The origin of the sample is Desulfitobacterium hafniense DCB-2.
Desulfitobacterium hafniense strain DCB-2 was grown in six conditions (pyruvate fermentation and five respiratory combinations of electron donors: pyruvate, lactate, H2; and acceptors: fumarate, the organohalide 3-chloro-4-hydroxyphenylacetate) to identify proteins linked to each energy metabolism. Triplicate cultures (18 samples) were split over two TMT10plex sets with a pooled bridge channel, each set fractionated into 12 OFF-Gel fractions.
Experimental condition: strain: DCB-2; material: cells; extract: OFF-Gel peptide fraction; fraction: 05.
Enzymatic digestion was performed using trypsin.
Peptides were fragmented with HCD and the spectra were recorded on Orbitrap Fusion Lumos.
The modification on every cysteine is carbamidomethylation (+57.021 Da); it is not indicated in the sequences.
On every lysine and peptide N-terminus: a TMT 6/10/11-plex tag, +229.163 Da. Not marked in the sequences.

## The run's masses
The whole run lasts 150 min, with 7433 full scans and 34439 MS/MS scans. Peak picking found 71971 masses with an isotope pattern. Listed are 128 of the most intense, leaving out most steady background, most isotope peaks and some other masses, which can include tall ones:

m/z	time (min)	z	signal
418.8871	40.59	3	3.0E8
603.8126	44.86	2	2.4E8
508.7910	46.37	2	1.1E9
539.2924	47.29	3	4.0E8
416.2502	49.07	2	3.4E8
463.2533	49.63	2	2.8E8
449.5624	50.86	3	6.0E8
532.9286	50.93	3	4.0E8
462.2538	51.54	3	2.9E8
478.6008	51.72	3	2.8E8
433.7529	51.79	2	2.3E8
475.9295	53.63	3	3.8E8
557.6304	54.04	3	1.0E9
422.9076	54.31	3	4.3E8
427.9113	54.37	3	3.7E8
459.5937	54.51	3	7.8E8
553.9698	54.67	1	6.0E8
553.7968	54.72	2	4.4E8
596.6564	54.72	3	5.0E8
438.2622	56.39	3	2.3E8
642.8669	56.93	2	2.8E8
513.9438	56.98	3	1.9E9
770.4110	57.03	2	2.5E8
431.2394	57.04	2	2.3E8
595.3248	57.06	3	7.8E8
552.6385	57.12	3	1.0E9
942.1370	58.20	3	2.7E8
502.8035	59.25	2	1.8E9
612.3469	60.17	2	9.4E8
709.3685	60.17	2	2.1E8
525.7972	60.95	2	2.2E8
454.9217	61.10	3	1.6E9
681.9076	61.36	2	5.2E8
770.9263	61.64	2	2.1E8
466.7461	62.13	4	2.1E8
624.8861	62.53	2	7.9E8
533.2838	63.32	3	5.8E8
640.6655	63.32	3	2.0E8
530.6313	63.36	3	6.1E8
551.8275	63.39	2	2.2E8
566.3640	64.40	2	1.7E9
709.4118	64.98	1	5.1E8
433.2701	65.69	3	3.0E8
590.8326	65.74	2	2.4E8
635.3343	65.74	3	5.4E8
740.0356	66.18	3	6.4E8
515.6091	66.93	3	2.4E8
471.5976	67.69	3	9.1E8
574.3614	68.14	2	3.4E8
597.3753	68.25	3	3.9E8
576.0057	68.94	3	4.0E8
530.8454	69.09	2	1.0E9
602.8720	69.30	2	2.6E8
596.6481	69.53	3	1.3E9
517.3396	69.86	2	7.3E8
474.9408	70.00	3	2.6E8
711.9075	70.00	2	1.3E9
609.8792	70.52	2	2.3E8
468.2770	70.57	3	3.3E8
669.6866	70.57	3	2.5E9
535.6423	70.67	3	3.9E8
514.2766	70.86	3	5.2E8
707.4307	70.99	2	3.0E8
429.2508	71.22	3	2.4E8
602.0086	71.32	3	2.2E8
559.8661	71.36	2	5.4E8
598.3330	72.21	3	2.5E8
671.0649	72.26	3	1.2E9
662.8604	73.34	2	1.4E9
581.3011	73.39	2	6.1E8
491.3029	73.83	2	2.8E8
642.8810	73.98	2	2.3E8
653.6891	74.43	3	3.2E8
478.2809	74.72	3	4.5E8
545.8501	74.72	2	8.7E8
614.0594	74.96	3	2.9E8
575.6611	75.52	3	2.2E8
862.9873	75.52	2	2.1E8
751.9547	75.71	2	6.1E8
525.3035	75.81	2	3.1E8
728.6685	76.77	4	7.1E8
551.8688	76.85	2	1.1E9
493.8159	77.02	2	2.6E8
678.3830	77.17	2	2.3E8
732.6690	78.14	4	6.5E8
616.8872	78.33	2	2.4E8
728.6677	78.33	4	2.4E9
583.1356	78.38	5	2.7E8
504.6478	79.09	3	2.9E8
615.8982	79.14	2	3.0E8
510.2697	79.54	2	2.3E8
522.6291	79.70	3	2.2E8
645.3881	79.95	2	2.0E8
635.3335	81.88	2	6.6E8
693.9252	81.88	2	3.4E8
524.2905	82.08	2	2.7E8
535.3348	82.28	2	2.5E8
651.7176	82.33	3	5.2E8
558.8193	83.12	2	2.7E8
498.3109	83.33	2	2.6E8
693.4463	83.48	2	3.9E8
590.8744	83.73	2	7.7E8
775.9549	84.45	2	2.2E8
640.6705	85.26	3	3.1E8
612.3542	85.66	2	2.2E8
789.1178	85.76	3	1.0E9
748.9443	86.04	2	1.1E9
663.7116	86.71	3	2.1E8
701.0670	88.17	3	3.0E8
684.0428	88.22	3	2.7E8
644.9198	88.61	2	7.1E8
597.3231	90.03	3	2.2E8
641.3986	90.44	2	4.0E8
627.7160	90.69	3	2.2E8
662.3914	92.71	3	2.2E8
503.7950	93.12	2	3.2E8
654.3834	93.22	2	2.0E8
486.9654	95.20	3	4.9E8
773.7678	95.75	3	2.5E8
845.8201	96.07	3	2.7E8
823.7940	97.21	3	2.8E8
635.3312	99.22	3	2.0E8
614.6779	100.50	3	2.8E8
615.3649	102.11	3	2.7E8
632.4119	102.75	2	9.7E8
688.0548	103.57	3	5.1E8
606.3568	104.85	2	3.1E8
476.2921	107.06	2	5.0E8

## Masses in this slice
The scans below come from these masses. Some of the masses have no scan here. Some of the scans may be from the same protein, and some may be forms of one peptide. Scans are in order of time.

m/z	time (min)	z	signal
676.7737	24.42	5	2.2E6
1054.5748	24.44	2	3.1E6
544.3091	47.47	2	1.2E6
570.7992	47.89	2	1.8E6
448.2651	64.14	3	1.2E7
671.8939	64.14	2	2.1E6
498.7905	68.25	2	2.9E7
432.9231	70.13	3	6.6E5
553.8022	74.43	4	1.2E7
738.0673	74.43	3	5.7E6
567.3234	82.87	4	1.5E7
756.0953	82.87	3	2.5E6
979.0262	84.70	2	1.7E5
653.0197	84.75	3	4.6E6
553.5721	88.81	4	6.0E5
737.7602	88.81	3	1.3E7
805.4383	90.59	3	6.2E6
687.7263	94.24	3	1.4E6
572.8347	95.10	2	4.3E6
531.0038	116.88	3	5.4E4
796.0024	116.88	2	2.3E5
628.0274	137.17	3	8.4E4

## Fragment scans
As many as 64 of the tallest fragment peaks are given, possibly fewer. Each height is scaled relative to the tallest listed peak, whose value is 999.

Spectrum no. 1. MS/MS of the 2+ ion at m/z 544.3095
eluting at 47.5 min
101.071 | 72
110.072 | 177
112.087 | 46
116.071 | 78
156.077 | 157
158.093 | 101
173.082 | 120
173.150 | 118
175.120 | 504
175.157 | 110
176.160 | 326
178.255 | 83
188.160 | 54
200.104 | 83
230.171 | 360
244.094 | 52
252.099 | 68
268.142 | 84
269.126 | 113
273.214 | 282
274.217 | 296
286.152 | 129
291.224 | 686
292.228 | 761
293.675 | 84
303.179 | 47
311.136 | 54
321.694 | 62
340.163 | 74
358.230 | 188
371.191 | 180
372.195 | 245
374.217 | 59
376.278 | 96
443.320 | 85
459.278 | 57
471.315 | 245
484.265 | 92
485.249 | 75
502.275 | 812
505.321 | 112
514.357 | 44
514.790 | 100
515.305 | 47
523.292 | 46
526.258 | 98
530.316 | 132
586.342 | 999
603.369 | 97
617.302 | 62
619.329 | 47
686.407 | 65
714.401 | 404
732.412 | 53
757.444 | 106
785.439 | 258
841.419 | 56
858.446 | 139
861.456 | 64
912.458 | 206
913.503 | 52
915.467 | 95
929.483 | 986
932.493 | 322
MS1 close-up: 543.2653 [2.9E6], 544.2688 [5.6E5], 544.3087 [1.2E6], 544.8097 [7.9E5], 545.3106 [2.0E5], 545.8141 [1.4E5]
Proposed peptide: ALGDQAQR - strong
Source protein: Histidine--tRNA ligase (hisS, B8FQR7)
Fragment matches:
101.071: imm(Q)
112.087: imm(R-NH3)
158.093: y(1)-NH3+
175.120: y(1)+
230.171: whole tag
273.214: a(1)+
286.152: y(2)-NH3+
303.179: y(2)+
374.217: y(3)+
443.320: a(3)+
471.315: b(3)+
484.265: y(4)-H2O+
485.249: y(4)-NH3+
502.275: y(4)+
586.342: b(4)+
617.302: y(5)+
686.407: a(5)+
714.401: b(5)+
757.444: a(6)+
785.439: b(6)+
913.503: b(7)+

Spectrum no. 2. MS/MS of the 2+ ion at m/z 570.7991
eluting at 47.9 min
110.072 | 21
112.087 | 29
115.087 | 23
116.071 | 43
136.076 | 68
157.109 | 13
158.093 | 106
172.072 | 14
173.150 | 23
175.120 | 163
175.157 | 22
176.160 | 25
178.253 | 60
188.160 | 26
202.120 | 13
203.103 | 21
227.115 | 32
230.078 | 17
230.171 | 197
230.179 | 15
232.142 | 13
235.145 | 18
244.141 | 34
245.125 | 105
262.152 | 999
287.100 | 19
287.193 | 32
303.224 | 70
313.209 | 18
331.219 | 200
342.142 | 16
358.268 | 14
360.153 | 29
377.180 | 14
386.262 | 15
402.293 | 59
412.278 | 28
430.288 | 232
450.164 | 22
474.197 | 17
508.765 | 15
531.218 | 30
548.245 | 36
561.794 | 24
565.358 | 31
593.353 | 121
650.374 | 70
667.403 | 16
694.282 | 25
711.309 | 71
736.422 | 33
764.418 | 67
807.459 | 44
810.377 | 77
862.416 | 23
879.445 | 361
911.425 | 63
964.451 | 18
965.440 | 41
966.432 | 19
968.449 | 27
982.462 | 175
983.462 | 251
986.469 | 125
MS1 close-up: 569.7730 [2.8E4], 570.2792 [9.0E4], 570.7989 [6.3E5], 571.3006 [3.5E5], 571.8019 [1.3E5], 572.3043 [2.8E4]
Proposed peptide: TVYGNDSR - very strong
Source protein: NAD-dependent epimerase/dehydratase (Dhaf_4463, B8FVR4)
Fragment matches:
112.087: imm(R-NH3)
136.076: imm(Y)
157.109: y(1)-H2O+
158.093: y(1)-NH3+
172.072: int. GN
175.120: y(1)+
230.078: int. ND
230.171: whole tag
244.141: y(2)-H2O+
245.125: y(2)-NH3+
262.152: y(2)+
287.100: int. GND
303.224: a(1)+
331.219: b(1)+
360.153: y(3)-NH3+
377.180: y(3)+
402.293: a(2)+
412.278: b(2)-H2O+
430.288: b(2)+
450.164: int. YGND
474.197: y(4)-NH3+
531.218: y(5)-NH3+
548.245: y(5)+
561.794: precursor-H2O++
565.358: a(3)+
593.353: b(3)+
650.374: b(4)+
694.282: y(6)-NH3+
711.309: y(6)+
736.422: a(5)+
764.418: b(5)+
810.377: y(7)+
862.416: b(6)-NH3+
879.445: b(6)+

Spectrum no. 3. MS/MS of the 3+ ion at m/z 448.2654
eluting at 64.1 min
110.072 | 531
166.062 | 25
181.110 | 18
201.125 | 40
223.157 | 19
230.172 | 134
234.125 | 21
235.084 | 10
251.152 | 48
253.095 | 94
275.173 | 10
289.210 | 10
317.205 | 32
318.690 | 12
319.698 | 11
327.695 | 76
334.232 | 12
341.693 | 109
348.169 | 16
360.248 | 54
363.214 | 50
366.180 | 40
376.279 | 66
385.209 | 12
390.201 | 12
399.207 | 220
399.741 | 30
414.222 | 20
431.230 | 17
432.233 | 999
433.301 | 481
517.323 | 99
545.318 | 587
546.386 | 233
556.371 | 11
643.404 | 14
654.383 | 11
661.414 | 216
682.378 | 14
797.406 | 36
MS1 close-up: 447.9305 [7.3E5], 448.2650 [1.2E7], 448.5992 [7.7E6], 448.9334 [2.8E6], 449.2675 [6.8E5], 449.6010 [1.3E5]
Proposed peptide: SDLHDIGK - very strong
Source protein: Cobalamin B12-binding domain protein (Dhaf_1605, B8FPC9)
Fragment matches:
110.072: imm(H)
223.157: int. LH-CO
230.172: whole tag
251.152: int. LH
253.095: int. HD
289.210: a(1)+
317.205: b(1)+
341.693: b(4)++
366.180: int. DLH
376.279: y(1)+
390.201: b(5)-H2O++
399.207: b(5)++
399.741: y(5)++
414.222: b(2)-H2O+
432.233: b(2)+
433.301: y(2)+
517.323: a(3)+
545.318: b(3)+
546.386: y(3)+
643.404: y(4)-H2O+
654.383: a(4)+
661.414: y(4)+
682.378: b(4)+
797.406: b(5)+

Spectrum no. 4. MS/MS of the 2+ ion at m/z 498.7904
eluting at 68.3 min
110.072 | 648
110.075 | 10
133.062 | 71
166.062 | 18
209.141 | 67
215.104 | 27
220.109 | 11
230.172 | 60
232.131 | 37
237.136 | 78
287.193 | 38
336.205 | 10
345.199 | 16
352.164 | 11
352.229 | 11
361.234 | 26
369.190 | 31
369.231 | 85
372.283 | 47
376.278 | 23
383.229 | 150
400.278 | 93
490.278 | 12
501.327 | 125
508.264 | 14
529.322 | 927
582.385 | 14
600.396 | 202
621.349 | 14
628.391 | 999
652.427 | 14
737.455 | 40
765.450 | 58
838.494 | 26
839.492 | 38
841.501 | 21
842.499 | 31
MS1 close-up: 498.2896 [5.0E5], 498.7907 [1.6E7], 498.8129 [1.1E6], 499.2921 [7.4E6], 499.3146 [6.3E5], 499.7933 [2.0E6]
Proposed peptide: GLEVHVN - very strong
Source protein: Histidine--tRNA ligase (hisS, B8FQR7)
Fragment matches:
110.072: imm(H)
133.062: y(1)+
209.141: int. VH-CO
215.104: y(2)-NH3+
230.172: whole tag
232.131: y(2)+
237.136: int. VH
287.193: b(1)+
336.205: int. VHV
352.164: y(3)-NH3+
369.190: y(3)+
372.283: a(2)+
383.229: b(5)++
400.278: b(2)+
490.278: precursor-NH3++
501.327: a(3)+
529.322: b(3)+
600.396: a(4)+
628.391: b(4)+
737.455: a(5)+
765.450: b(5)+

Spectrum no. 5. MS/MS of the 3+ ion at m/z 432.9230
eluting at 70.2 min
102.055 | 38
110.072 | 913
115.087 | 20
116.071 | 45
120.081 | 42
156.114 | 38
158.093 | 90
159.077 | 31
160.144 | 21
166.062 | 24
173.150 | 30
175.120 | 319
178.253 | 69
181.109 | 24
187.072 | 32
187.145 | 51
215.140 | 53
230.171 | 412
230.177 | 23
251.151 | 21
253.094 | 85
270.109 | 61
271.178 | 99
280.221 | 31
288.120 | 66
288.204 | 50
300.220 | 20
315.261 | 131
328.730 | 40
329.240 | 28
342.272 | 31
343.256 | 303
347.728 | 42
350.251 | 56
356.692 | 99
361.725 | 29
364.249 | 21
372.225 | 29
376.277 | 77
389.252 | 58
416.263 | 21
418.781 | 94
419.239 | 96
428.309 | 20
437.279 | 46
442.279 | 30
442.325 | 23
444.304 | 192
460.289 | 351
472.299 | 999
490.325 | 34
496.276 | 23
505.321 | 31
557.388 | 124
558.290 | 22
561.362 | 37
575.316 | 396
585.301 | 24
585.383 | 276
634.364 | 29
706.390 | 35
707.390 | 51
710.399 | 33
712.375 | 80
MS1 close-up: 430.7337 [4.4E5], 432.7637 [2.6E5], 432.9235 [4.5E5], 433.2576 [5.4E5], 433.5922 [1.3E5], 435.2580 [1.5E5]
Proposed peptide: IEIHDATLR - very strong
Source protein: 2-isopropylmalate synthase (Dhaf_2055, B8FRV4)
Fragment matches:
102.055: imm(E)
110.072: imm(H)
158.093: y(1)-NH3+
159.077: int. DA-CO
175.120: y(1)+
187.072: int. DA
187.145: int. TL-CO
215.140: int. TL
230.171: whole tag
251.151: int. IH
253.094: int. HD
270.109: int. DAT-H2O
271.178: y(2)-NH3+
288.120: int. DAT
288.204: y(2)+
315.261: a(1)+
343.256: b(1)+
356.692: y(6)++
361.725: b(4)++
372.225: y(3)-NH3+
389.252: y(3)+
419.239: b(5)++
442.279: y(4)-H2O+
444.304: a(2)+
460.289: y(4)+
472.299: b(2)+
496.276: b(7)-H2O++
557.388: a(3)+
558.290: y(5)-NH3+
575.316: y(5)+
585.383: b(3)+
712.375: y(6)+

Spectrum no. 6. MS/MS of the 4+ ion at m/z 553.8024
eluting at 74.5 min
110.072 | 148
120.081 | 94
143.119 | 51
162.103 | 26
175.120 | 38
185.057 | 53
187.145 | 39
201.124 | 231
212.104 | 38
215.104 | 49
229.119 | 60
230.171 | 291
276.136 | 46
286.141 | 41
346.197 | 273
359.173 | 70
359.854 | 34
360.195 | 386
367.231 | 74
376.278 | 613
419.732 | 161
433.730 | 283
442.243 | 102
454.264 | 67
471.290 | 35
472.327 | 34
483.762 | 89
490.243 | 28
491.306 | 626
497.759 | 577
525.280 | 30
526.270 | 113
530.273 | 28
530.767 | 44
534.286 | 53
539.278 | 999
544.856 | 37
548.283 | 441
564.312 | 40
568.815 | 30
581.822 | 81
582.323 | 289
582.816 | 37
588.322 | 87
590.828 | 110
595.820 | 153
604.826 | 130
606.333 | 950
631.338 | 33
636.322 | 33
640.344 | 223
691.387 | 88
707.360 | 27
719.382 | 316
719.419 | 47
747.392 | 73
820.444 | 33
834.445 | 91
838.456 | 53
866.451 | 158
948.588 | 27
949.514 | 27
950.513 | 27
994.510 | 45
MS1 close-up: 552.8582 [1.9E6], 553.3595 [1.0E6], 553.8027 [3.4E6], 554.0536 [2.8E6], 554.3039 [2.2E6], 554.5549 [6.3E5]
Proposed peptide: HSQHFQTIAVDIDDK - very strong
Source protein: NAD-dependent epimerase/dehydratase (Dhaf_4463, B8FVR4)
Fragment matches:
110.072: imm(H)
120.081: imm(F)
201.124: int. DI-CO
215.104: int. VD
229.119: int. DI
230.171: whole tag
276.136: int. FQ
286.141: int. AVD
360.195: b(4)++
367.231: b(1)+
376.278: y(1)+
433.730: b(5)++
454.264: b(2)+
491.306: y(2)+
497.759: b(6)++
539.278: b(7)-H2O++
548.283: b(7)++
564.312: b(3)-H2O+
582.323: b(3)+
588.322: y(3)-H2O+
595.820: b(8)-H2O++
604.826: b(8)++
606.333: y(3)+
631.338: b(9)-H2O++
640.344: b(9)++
691.387: a(4)+
719.382: b(4)+
719.419: y(4)+
747.392: b(11)++
834.445: y(5)+
838.456: a(5)+
866.451: b(5)+
994.510: b(6)+

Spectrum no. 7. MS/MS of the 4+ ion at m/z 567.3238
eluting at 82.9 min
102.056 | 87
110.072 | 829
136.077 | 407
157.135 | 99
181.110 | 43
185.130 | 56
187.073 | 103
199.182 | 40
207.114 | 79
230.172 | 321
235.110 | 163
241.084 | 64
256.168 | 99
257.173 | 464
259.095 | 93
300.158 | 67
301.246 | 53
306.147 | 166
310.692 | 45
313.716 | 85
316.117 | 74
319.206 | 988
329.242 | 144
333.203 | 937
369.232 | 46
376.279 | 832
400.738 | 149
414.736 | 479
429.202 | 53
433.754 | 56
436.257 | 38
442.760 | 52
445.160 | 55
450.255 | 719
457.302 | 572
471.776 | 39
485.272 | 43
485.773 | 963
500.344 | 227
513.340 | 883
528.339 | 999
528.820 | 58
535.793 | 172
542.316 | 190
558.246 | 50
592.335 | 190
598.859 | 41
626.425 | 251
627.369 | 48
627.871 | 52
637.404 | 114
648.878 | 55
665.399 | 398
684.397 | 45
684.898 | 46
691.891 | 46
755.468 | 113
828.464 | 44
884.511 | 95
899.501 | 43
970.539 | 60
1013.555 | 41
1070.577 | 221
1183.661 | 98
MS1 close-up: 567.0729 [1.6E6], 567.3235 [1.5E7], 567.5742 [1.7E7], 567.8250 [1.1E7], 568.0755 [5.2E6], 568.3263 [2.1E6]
Proposed peptide: VQAHYAAILGEEELHK - very strong
Source protein: Histidine--tRNA ligase (hisS, B8FQR7)
Fragment matches:
102.056: imm(E)
110.072: imm(H)
136.077: imm(Y)
157.135: int. AI-CO
185.130: int. AI
187.073: int. GE
207.114: int. YA-CO
230.172: whole tag
235.110: int. YA
241.084: int. EE-H2O
256.168: int. AAI
257.173: y(2)++
259.095: int. EE
300.158: int. LGE
301.246: a(1)+
306.147: int. YAA
313.716: y(3)++
316.117: int. GEE
329.242: b(1)+
333.203: b(4)++
369.232: y(4)-H2O++
376.279: y(1)+
414.736: b(5)++
429.202: int. LGEE
433.754: y(5)-H2O++
442.760: y(5)++
445.160: int. GEEE
450.255: b(6)++
457.302: b(2)+
485.773: b(7)++
500.344: a(3)+
513.340: y(2)+
528.339: b(3)+
535.793: y(7)++
542.316: b(8)++
592.335: y(8)++
598.859: b(9)++
626.425: y(3)+
627.369: b(10)++
627.871: b(10)++ 13C
637.404: a(4)+
648.878: y(9)++
665.399: b(4)+
684.397: y(10)++
684.898: y(10)++ 13C
691.891: b(11)++
755.468: y(4)+
828.464: b(5)+
884.511: y(5)+
899.501: b(6)+
970.539: b(7)+
1013.555: y(6)+
1070.577: y(7)+
1183.661: y(8)+

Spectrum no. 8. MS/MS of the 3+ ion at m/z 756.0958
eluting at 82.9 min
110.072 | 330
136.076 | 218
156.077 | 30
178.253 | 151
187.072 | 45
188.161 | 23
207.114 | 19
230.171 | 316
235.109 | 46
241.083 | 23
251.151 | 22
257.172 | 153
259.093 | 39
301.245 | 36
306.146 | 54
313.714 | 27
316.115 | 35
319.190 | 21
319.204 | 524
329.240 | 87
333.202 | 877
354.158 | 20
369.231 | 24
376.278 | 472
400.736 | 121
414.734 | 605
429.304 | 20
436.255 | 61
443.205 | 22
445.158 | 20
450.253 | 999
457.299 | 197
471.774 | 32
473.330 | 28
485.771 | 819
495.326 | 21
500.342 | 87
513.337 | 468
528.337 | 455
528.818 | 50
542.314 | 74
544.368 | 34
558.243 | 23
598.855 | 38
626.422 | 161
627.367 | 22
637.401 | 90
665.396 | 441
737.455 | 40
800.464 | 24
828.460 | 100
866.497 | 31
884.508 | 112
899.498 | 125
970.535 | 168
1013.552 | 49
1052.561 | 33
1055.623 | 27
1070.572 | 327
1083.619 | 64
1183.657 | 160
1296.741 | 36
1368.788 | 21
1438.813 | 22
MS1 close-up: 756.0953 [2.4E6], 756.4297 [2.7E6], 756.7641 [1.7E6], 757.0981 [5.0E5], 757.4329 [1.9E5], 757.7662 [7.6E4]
Same neutral mass as scan 7, in a different charge state and at about the same time. Recurring here: scan 7's y(2)+, y(2)++, y(3)+, y(3)++, y(5)+, y(6)+, y(7)+ and y(8)+.
Proposed peptide: VQAHYAAILGEEELHK - very strong
Source protein: Histidine--tRNA ligase (hisS, B8FQR7)
Fragment matches:
110.072: imm(H)
136.076: imm(Y)
187.072: int. GE
207.114: int. YA-CO
230.171: whole tag
235.109: int. YA
241.083: int. EE-H2O
251.151: int. LH
257.172: y(2)++
259.093: int. EE
301.245: a(1)+
306.146: int. YAA
313.714: y(3)++
316.115: int. GEE
329.240: b(1)+
333.202: b(4)++
369.231: y(4)-H2O++
376.278: y(1)+
414.734: b(5)++
429.304: a(2)+
443.205: int. AHYA
445.158: int. GEEE
450.253: b(6)++
457.299: b(2)+
485.771: b(7)++
495.326: y(2)-H2O+
500.342: a(3)+
513.337: y(2)+
528.337: b(3)+
542.314: b(8)++
598.855: b(9)++
626.422: y(3)+
627.367: b(10)++
637.401: a(4)+
665.396: b(4)+
737.455: y(4)-H2O+
800.464: a(5)+
828.460: b(5)+
866.497: y(5)-H2O+
884.508: y(5)+
899.498: b(6)+
970.535: b(7)+
1013.552: y(6)+
1052.561: y(7)-H2O+
1055.623: a(8)+
1070.572: y(7)+
1083.619: b(8)+
1183.657: y(8)+
1296.741: y(9)+
1438.813: y(11)+

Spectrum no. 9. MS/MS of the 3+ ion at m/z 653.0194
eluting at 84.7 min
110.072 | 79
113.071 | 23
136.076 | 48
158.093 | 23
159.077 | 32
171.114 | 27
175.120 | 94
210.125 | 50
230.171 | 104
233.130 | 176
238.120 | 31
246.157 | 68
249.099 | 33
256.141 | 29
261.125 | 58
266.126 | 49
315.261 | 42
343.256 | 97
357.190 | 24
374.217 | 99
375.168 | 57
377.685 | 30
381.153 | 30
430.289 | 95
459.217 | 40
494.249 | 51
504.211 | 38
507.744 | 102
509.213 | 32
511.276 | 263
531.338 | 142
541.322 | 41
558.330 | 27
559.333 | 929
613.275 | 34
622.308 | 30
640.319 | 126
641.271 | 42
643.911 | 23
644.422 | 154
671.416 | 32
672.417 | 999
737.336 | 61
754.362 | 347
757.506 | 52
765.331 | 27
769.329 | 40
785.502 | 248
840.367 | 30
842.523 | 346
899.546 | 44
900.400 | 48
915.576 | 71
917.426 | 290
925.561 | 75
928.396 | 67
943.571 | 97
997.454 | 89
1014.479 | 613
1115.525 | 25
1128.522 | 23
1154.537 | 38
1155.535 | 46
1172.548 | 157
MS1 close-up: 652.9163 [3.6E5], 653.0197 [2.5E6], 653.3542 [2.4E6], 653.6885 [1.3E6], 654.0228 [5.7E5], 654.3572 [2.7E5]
Proposed peptide: LSELIGTPYNEHQAR - very strong
Source protein: Formate dehydrogenase, alpha subunit (Dhaf_4271, B8FUK6)
Fragment matches:
110.072: imm(H)
136.076: imm(Y)
158.093: y(1)-NH3+
159.077: int. GT
171.114: int. IG
175.120: y(1)+
230.171: whole tag
233.130: int. PY-CO
246.157: y(2)+
256.141: y(4)++
261.125: int. PY
266.126: int. HQ
315.261: a(1)+
343.256: b(1)+
357.190: y(3)-NH3+
374.217: y(3)+
375.168: int. PYN
377.685: y(6)++
381.153: int. NEH
430.289: b(2)+
459.217: y(7)++
494.249: y(4)-NH3+
504.211: int. PYNE
507.744: y(8)++
509.213: int. NEHQ
511.276: y(4)+
531.338: a(3)+
541.322: b(3)-H2O+
559.333: b(3)+
622.308: y(5)-H2O+
640.319: y(5)+
641.271: int. PYNEH
644.422: a(4)+
672.417: b(4)+
737.336: y(6)-NH3+
754.362: y(6)+
757.506: a(5)+
769.329: int. PYNEHQ
785.502: b(5)+
842.523: b(6)+
900.400: y(7)-NH3+
915.576: a(7)+
917.426: y(7)+
925.561: b(7)-H2O+
943.571: b(7)+
997.454: y(8)-NH3+
1014.479: y(8)+
1115.525: y(9)+
1154.537: y(10)-H2O+
1155.535: y(10)-H2O+ 13C
1172.548: y(10)+

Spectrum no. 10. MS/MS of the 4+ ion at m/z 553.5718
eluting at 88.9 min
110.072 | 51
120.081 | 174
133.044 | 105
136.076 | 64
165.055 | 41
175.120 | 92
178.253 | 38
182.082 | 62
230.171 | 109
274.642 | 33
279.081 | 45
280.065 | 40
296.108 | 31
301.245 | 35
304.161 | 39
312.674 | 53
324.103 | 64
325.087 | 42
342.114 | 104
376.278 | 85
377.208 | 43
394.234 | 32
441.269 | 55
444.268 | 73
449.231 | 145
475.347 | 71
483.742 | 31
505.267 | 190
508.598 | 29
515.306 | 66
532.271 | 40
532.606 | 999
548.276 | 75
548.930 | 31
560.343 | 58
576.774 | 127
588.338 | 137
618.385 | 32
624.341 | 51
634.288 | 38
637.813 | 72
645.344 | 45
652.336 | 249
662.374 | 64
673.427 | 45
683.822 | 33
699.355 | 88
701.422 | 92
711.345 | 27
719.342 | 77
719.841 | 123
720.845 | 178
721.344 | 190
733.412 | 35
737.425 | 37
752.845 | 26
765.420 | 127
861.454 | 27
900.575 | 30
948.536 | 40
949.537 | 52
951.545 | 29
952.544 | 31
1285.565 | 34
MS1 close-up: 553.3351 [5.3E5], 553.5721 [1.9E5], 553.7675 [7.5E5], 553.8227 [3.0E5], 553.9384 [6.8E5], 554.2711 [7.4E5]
Proposed peptide: EGVFAAGDVVHGPATVVK - strong
Source protein: FAD-dependent pyridine nucleotide-disulphide oxidoreductase (Dhaf_4566, B8FWR9)
Fragment matches:
110.072: imm(H)
120.081: imm(F)
230.171: whole tag
376.278: y(1)+
475.347: y(2)+
515.306: b(3)+
560.343: y(9)-NH3++
618.385: y(10)++
662.374: b(4)+
733.412: b(5)+
900.575: y(7)+

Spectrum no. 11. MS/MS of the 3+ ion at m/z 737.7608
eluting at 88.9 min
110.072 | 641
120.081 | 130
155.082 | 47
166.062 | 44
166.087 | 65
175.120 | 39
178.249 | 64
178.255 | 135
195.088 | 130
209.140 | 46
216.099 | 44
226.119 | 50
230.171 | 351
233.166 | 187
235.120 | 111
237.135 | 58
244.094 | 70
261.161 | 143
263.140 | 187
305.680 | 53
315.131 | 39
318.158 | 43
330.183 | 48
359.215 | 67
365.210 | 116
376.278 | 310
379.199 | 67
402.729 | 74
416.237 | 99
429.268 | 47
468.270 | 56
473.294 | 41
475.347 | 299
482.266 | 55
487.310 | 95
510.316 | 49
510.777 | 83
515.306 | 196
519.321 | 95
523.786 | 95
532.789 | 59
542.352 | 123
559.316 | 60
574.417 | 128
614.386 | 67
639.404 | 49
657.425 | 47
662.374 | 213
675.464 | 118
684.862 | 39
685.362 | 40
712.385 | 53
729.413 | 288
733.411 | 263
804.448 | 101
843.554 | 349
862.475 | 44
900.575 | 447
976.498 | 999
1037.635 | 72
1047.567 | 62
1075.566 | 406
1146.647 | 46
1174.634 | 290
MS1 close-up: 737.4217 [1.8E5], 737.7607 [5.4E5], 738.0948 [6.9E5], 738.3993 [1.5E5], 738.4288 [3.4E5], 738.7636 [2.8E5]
Same neutral mass as scan 10, at another charge and at about the same time. The peaks in common include scan 10's b(3)+, b(4)+, b(5)+, y(1)+, y(2)+ and y(7)+.
Proposed peptide: EGVFAAGDVVHGPATVVK - very strong
Source protein: FAD-dependent pyridine nucleotide-disulphide oxidoreductase (Dhaf_4566, B8FWR9)
Fragment matches:
110.072: imm(H)
120.081: imm(F)
155.082: int. GP
195.088: int. HG
209.140: int. VH-CO
226.119: int. GPA
230.171: whole tag
237.135: int. VH
244.094: int. AGD
315.131: int. AAGD
359.215: b(1)+
376.278: y(1)+
416.237: b(2)+
475.347: y(2)+
487.310: a(3)+
510.316: y(8)-H2O++
515.306: b(3)+
519.321: y(8)++
574.417: y(3)+
662.374: b(4)+
675.464: y(4)+
684.862: b(12)++
685.362: b(12)++ 13C
733.411: b(5)+
804.448: b(6)+
843.554: y(6)+
900.575: y(7)+
976.498: b(8)+
1037.635: y(8)+
1047.567: a(9)+
1075.566: b(9)+
1146.647: a(10)+
1174.634: b(10)+

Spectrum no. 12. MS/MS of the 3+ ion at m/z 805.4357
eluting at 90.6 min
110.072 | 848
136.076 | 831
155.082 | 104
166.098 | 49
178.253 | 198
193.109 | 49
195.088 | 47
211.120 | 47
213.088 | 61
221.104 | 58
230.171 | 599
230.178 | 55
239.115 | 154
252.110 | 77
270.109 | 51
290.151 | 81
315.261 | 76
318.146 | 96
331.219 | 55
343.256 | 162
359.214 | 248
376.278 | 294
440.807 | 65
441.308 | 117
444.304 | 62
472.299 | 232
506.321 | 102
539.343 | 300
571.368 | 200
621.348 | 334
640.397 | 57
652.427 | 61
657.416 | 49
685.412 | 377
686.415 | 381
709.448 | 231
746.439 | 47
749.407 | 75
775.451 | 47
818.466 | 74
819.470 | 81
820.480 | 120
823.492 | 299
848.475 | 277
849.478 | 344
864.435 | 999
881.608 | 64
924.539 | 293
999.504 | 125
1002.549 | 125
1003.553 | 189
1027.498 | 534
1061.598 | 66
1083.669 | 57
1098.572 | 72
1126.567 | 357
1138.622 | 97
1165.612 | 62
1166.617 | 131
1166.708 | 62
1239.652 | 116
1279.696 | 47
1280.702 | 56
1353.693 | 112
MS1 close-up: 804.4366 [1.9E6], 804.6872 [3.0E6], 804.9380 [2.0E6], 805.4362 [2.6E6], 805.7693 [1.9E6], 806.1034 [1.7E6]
Proposed peptide: LYDQDYVLNHTNGLYK - very strong
Source protein: Formate dehydrogenase, alpha subunit (Dhaf_4271, B8FUK6)
Fragment matches:
110.072: imm(H)
136.076: imm(Y)
211.120: int. HT-CO
221.104: int. HT-H2O
230.171: whole tag
239.115: int. HT
252.110: int. NH
315.261: a(1)+
343.256: b(1)+
376.278: y(1)+
506.321: b(2)+
539.343: y(2)+
621.348: b(3)+
652.427: y(3)+
709.448: y(4)+
749.407: b(4)+
823.492: y(5)+
864.435: b(5)+
924.539: y(6)+
999.504: a(6)+
1027.498: b(6)+
1061.598: y(7)+
1098.572: a(7)+
1126.567: b(7)+
1239.652: b(8)+
1353.693: b(9)+

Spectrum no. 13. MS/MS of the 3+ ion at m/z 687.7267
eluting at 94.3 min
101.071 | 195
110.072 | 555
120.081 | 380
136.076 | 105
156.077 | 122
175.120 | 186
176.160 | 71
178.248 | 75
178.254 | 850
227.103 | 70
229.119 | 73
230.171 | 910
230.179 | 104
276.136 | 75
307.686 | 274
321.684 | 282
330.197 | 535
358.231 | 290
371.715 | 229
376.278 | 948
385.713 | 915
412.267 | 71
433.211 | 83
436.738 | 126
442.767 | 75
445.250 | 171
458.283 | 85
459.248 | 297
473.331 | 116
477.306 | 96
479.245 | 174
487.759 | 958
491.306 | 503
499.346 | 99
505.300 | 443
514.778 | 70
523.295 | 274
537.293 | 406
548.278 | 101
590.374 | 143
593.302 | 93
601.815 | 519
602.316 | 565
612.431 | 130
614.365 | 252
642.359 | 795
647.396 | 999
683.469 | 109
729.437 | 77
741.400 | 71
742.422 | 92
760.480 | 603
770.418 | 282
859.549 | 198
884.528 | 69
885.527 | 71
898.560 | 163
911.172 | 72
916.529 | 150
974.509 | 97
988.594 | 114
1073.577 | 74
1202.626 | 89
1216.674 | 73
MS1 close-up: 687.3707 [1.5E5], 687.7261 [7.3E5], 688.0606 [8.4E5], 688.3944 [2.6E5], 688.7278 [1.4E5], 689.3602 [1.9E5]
Proposed peptide: QFHQFGVEVLGVDK - very strong
Source protein: Histidine--tRNA ligase (hisS, B8FQR7)
Fragment matches:
101.071: imm(Q)
110.072: imm(H)
120.081: imm(F)
229.119: int. VE
230.171: whole tag
276.136: int. QF
321.684: b(3)++
358.231: b(1)+
376.278: y(1)+
385.713: b(4)++
433.211: int. FGVE
459.248: b(5)++
477.306: a(2)+
479.245: b(6)-NH3++
487.759: b(6)++
491.306: y(2)+
505.300: b(2)+
537.293: b(7)++
590.374: y(3)+
593.302: b(8)-NH3++
601.815: b(8)++
602.316: b(8)++ 13C
614.365: a(3)+
642.359: b(3)+
647.396: y(4)+
742.422: a(4)+
760.480: y(5)+
770.418: b(4)+
859.549: y(6)+
974.509: b(6)+
988.594: y(7)+
1073.577: b(7)+
1202.626: b(8)+

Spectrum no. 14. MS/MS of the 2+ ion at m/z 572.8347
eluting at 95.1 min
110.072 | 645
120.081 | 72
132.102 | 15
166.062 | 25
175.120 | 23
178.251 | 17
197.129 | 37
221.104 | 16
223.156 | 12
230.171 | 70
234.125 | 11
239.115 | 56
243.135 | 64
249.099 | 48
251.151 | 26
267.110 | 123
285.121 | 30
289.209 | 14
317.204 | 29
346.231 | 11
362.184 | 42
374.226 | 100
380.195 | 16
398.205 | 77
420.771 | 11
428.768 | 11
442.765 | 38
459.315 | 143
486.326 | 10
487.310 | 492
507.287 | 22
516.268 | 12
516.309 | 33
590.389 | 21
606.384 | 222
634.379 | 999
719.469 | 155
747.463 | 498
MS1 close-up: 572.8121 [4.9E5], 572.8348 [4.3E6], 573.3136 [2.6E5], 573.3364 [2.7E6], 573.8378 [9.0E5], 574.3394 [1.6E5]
Proposed peptide: SGLFIHEL - very strong
Source protein: DUF1015 domain-containing protein (Dhaf_4577, B8FWT0)
Fragment matches:
110.072: imm(H)
120.081: imm(F)
132.102: y(1)+
223.156: int. IH-CO
230.171: whole tag
239.115: int. HE-CO
243.135: y(2)-H2O+
249.099: int. HE-H2O
251.151: int. IH
267.110: int. HE
289.209: a(1)+
317.204: b(1)+
346.231: a(2)+
374.226: b(2)+
380.195: y(3)-H2O+
398.205: y(3)+
442.765: b(6)++
459.315: a(3)+
487.310: b(3)+
507.287: b(7)++
606.384: a(4)+
634.379: b(4)+
719.469: a(5)+
747.463: b(5)+

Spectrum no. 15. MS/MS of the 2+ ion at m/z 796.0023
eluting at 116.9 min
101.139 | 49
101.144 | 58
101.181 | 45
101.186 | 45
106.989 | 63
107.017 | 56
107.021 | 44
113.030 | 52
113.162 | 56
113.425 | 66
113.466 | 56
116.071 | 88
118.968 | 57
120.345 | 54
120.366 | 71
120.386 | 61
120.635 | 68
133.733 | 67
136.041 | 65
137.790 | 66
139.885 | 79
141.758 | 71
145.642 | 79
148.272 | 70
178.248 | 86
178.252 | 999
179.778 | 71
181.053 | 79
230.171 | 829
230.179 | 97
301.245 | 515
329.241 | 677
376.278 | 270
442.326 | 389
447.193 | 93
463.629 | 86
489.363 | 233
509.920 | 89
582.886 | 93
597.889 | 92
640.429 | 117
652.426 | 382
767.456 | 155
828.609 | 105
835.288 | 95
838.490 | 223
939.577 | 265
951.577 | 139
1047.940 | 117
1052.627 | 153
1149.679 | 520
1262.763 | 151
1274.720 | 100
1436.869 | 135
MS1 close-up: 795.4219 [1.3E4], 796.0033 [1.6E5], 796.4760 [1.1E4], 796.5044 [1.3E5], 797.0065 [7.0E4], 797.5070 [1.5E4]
Proposed peptide: VLPTLADYLK - very strong
Source protein: Formate dehydrogenase, alpha subunit (Dhaf_4271, B8FUK6)
Fragment matches:
230.171: whole tag
301.245: a(1)+
329.241: b(1)+
376.278: y(1)+
442.326: b(2)+
489.363: y(2)+
640.429: b(4)+
652.426: y(3)+
767.456: y(4)+
838.490: y(5)+
939.577: b(7)+
951.577: y(6)+
1052.627: y(7)+
1149.679: y(8)+
1262.763: y(9)+

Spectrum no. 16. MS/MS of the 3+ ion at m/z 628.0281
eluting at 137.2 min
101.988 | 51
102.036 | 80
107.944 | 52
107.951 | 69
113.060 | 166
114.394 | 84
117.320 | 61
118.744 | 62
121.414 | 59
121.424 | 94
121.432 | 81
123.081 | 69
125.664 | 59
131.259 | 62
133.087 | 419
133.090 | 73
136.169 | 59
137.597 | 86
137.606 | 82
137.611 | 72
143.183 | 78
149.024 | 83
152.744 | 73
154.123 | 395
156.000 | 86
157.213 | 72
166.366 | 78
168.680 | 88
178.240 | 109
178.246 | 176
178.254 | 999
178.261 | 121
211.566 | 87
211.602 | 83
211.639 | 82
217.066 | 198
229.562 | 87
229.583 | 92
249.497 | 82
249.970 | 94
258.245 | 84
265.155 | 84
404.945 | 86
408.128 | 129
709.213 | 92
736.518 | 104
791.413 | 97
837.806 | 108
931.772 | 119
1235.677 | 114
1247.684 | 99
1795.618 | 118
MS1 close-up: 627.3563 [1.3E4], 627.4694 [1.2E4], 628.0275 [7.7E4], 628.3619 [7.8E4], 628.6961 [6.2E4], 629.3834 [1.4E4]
Proposed peptide: no reliable match

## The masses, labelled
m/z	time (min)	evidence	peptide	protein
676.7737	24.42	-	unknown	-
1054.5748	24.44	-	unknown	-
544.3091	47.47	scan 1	ALGDQAQR	hisS
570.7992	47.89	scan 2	TVYGNDSR	NAD-dependent epimerase/dehydratase (B8FVR4)
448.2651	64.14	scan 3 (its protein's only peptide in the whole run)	SDLHDIGK	Cobalamin B12-binding domain protein (B8FPC9) (rests on one peptide)
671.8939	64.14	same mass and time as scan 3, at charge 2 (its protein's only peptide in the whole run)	SDLHDIGK	Cobalamin B12-binding domain protein (B8FPC9) (rests on one peptide)
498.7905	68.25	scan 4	GLEVHVN	hisS
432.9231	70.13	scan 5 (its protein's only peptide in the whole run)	IEIHDATLR	2-isopropylmalate synthase (B8FRV4) (rests on one peptide)
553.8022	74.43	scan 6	HSQHFQTIAVDIDDK	NAD-dependent epimerase/dehydratase (B8FVR4)
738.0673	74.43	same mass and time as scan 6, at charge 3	HSQHFQTIAVDIDDK	NAD-dependent epimerase/dehydratase (B8FVR4)
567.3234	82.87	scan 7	VQAHYAAILGEEELHK	hisS
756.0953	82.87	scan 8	VQAHYAAILGEEELHK	hisS
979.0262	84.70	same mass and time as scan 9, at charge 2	LSELIGTPYNEHQAR	Formate dehydrogenase, alpha subunit (B8FUK6)
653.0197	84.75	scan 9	LSELIGTPYNEHQAR	Formate dehydrogenase, alpha subunit (B8FUK6)
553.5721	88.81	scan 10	EGVFAAGDVVHGPATVVK	FAD-dependent pyridine nucleotide-disulphide oxidoreductase (B8FWR9)
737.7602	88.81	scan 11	EGVFAAGDVVHGPATVVK	FAD-dependent pyridine nucleotide-disulphide oxidoreductase (B8FWR9)
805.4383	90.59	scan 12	LYDQDYVLNHTNGLYK	Formate dehydrogenase, alpha subunit (B8FUK6)
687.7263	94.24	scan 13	QFHQFGVEVLGVDK	hisS
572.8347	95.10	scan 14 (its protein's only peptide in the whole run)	SGLFIHEL	DUF1015 domain-containing protein (B8FWT0) (rests on one peptide)
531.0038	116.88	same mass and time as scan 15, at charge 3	VLPTLADYLK	Formate dehydrogenase, alpha subunit (B8FUK6)
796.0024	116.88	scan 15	VLPTLADYLK	Formate dehydrogenase, alpha subunit (B8FUK6)
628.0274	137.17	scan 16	unknown	-

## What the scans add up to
- Scans 1, 4, 7, 8 and 13: 4 peptides of Histidine--tRNA ligase (hisS, B8FQR7). These scans cover residues 123-136, 158-164, 333-340 and 375-390 of its 424 residues.
- Scans 2 and 6: 2 peptides of NAD-dependent epimerase/dehydratase (Dhaf_4463, B8FVR4). These scans cover residues 25-39 and 166-173 of its 285 residues.
- Scans 9, 12 and 15: 3 peptides of Formate dehydrogenase, alpha subunit (Dhaf_4271, B8FUK6). These scans cover residues 175-189, 290-305 and 688-697 of its 1016 residues.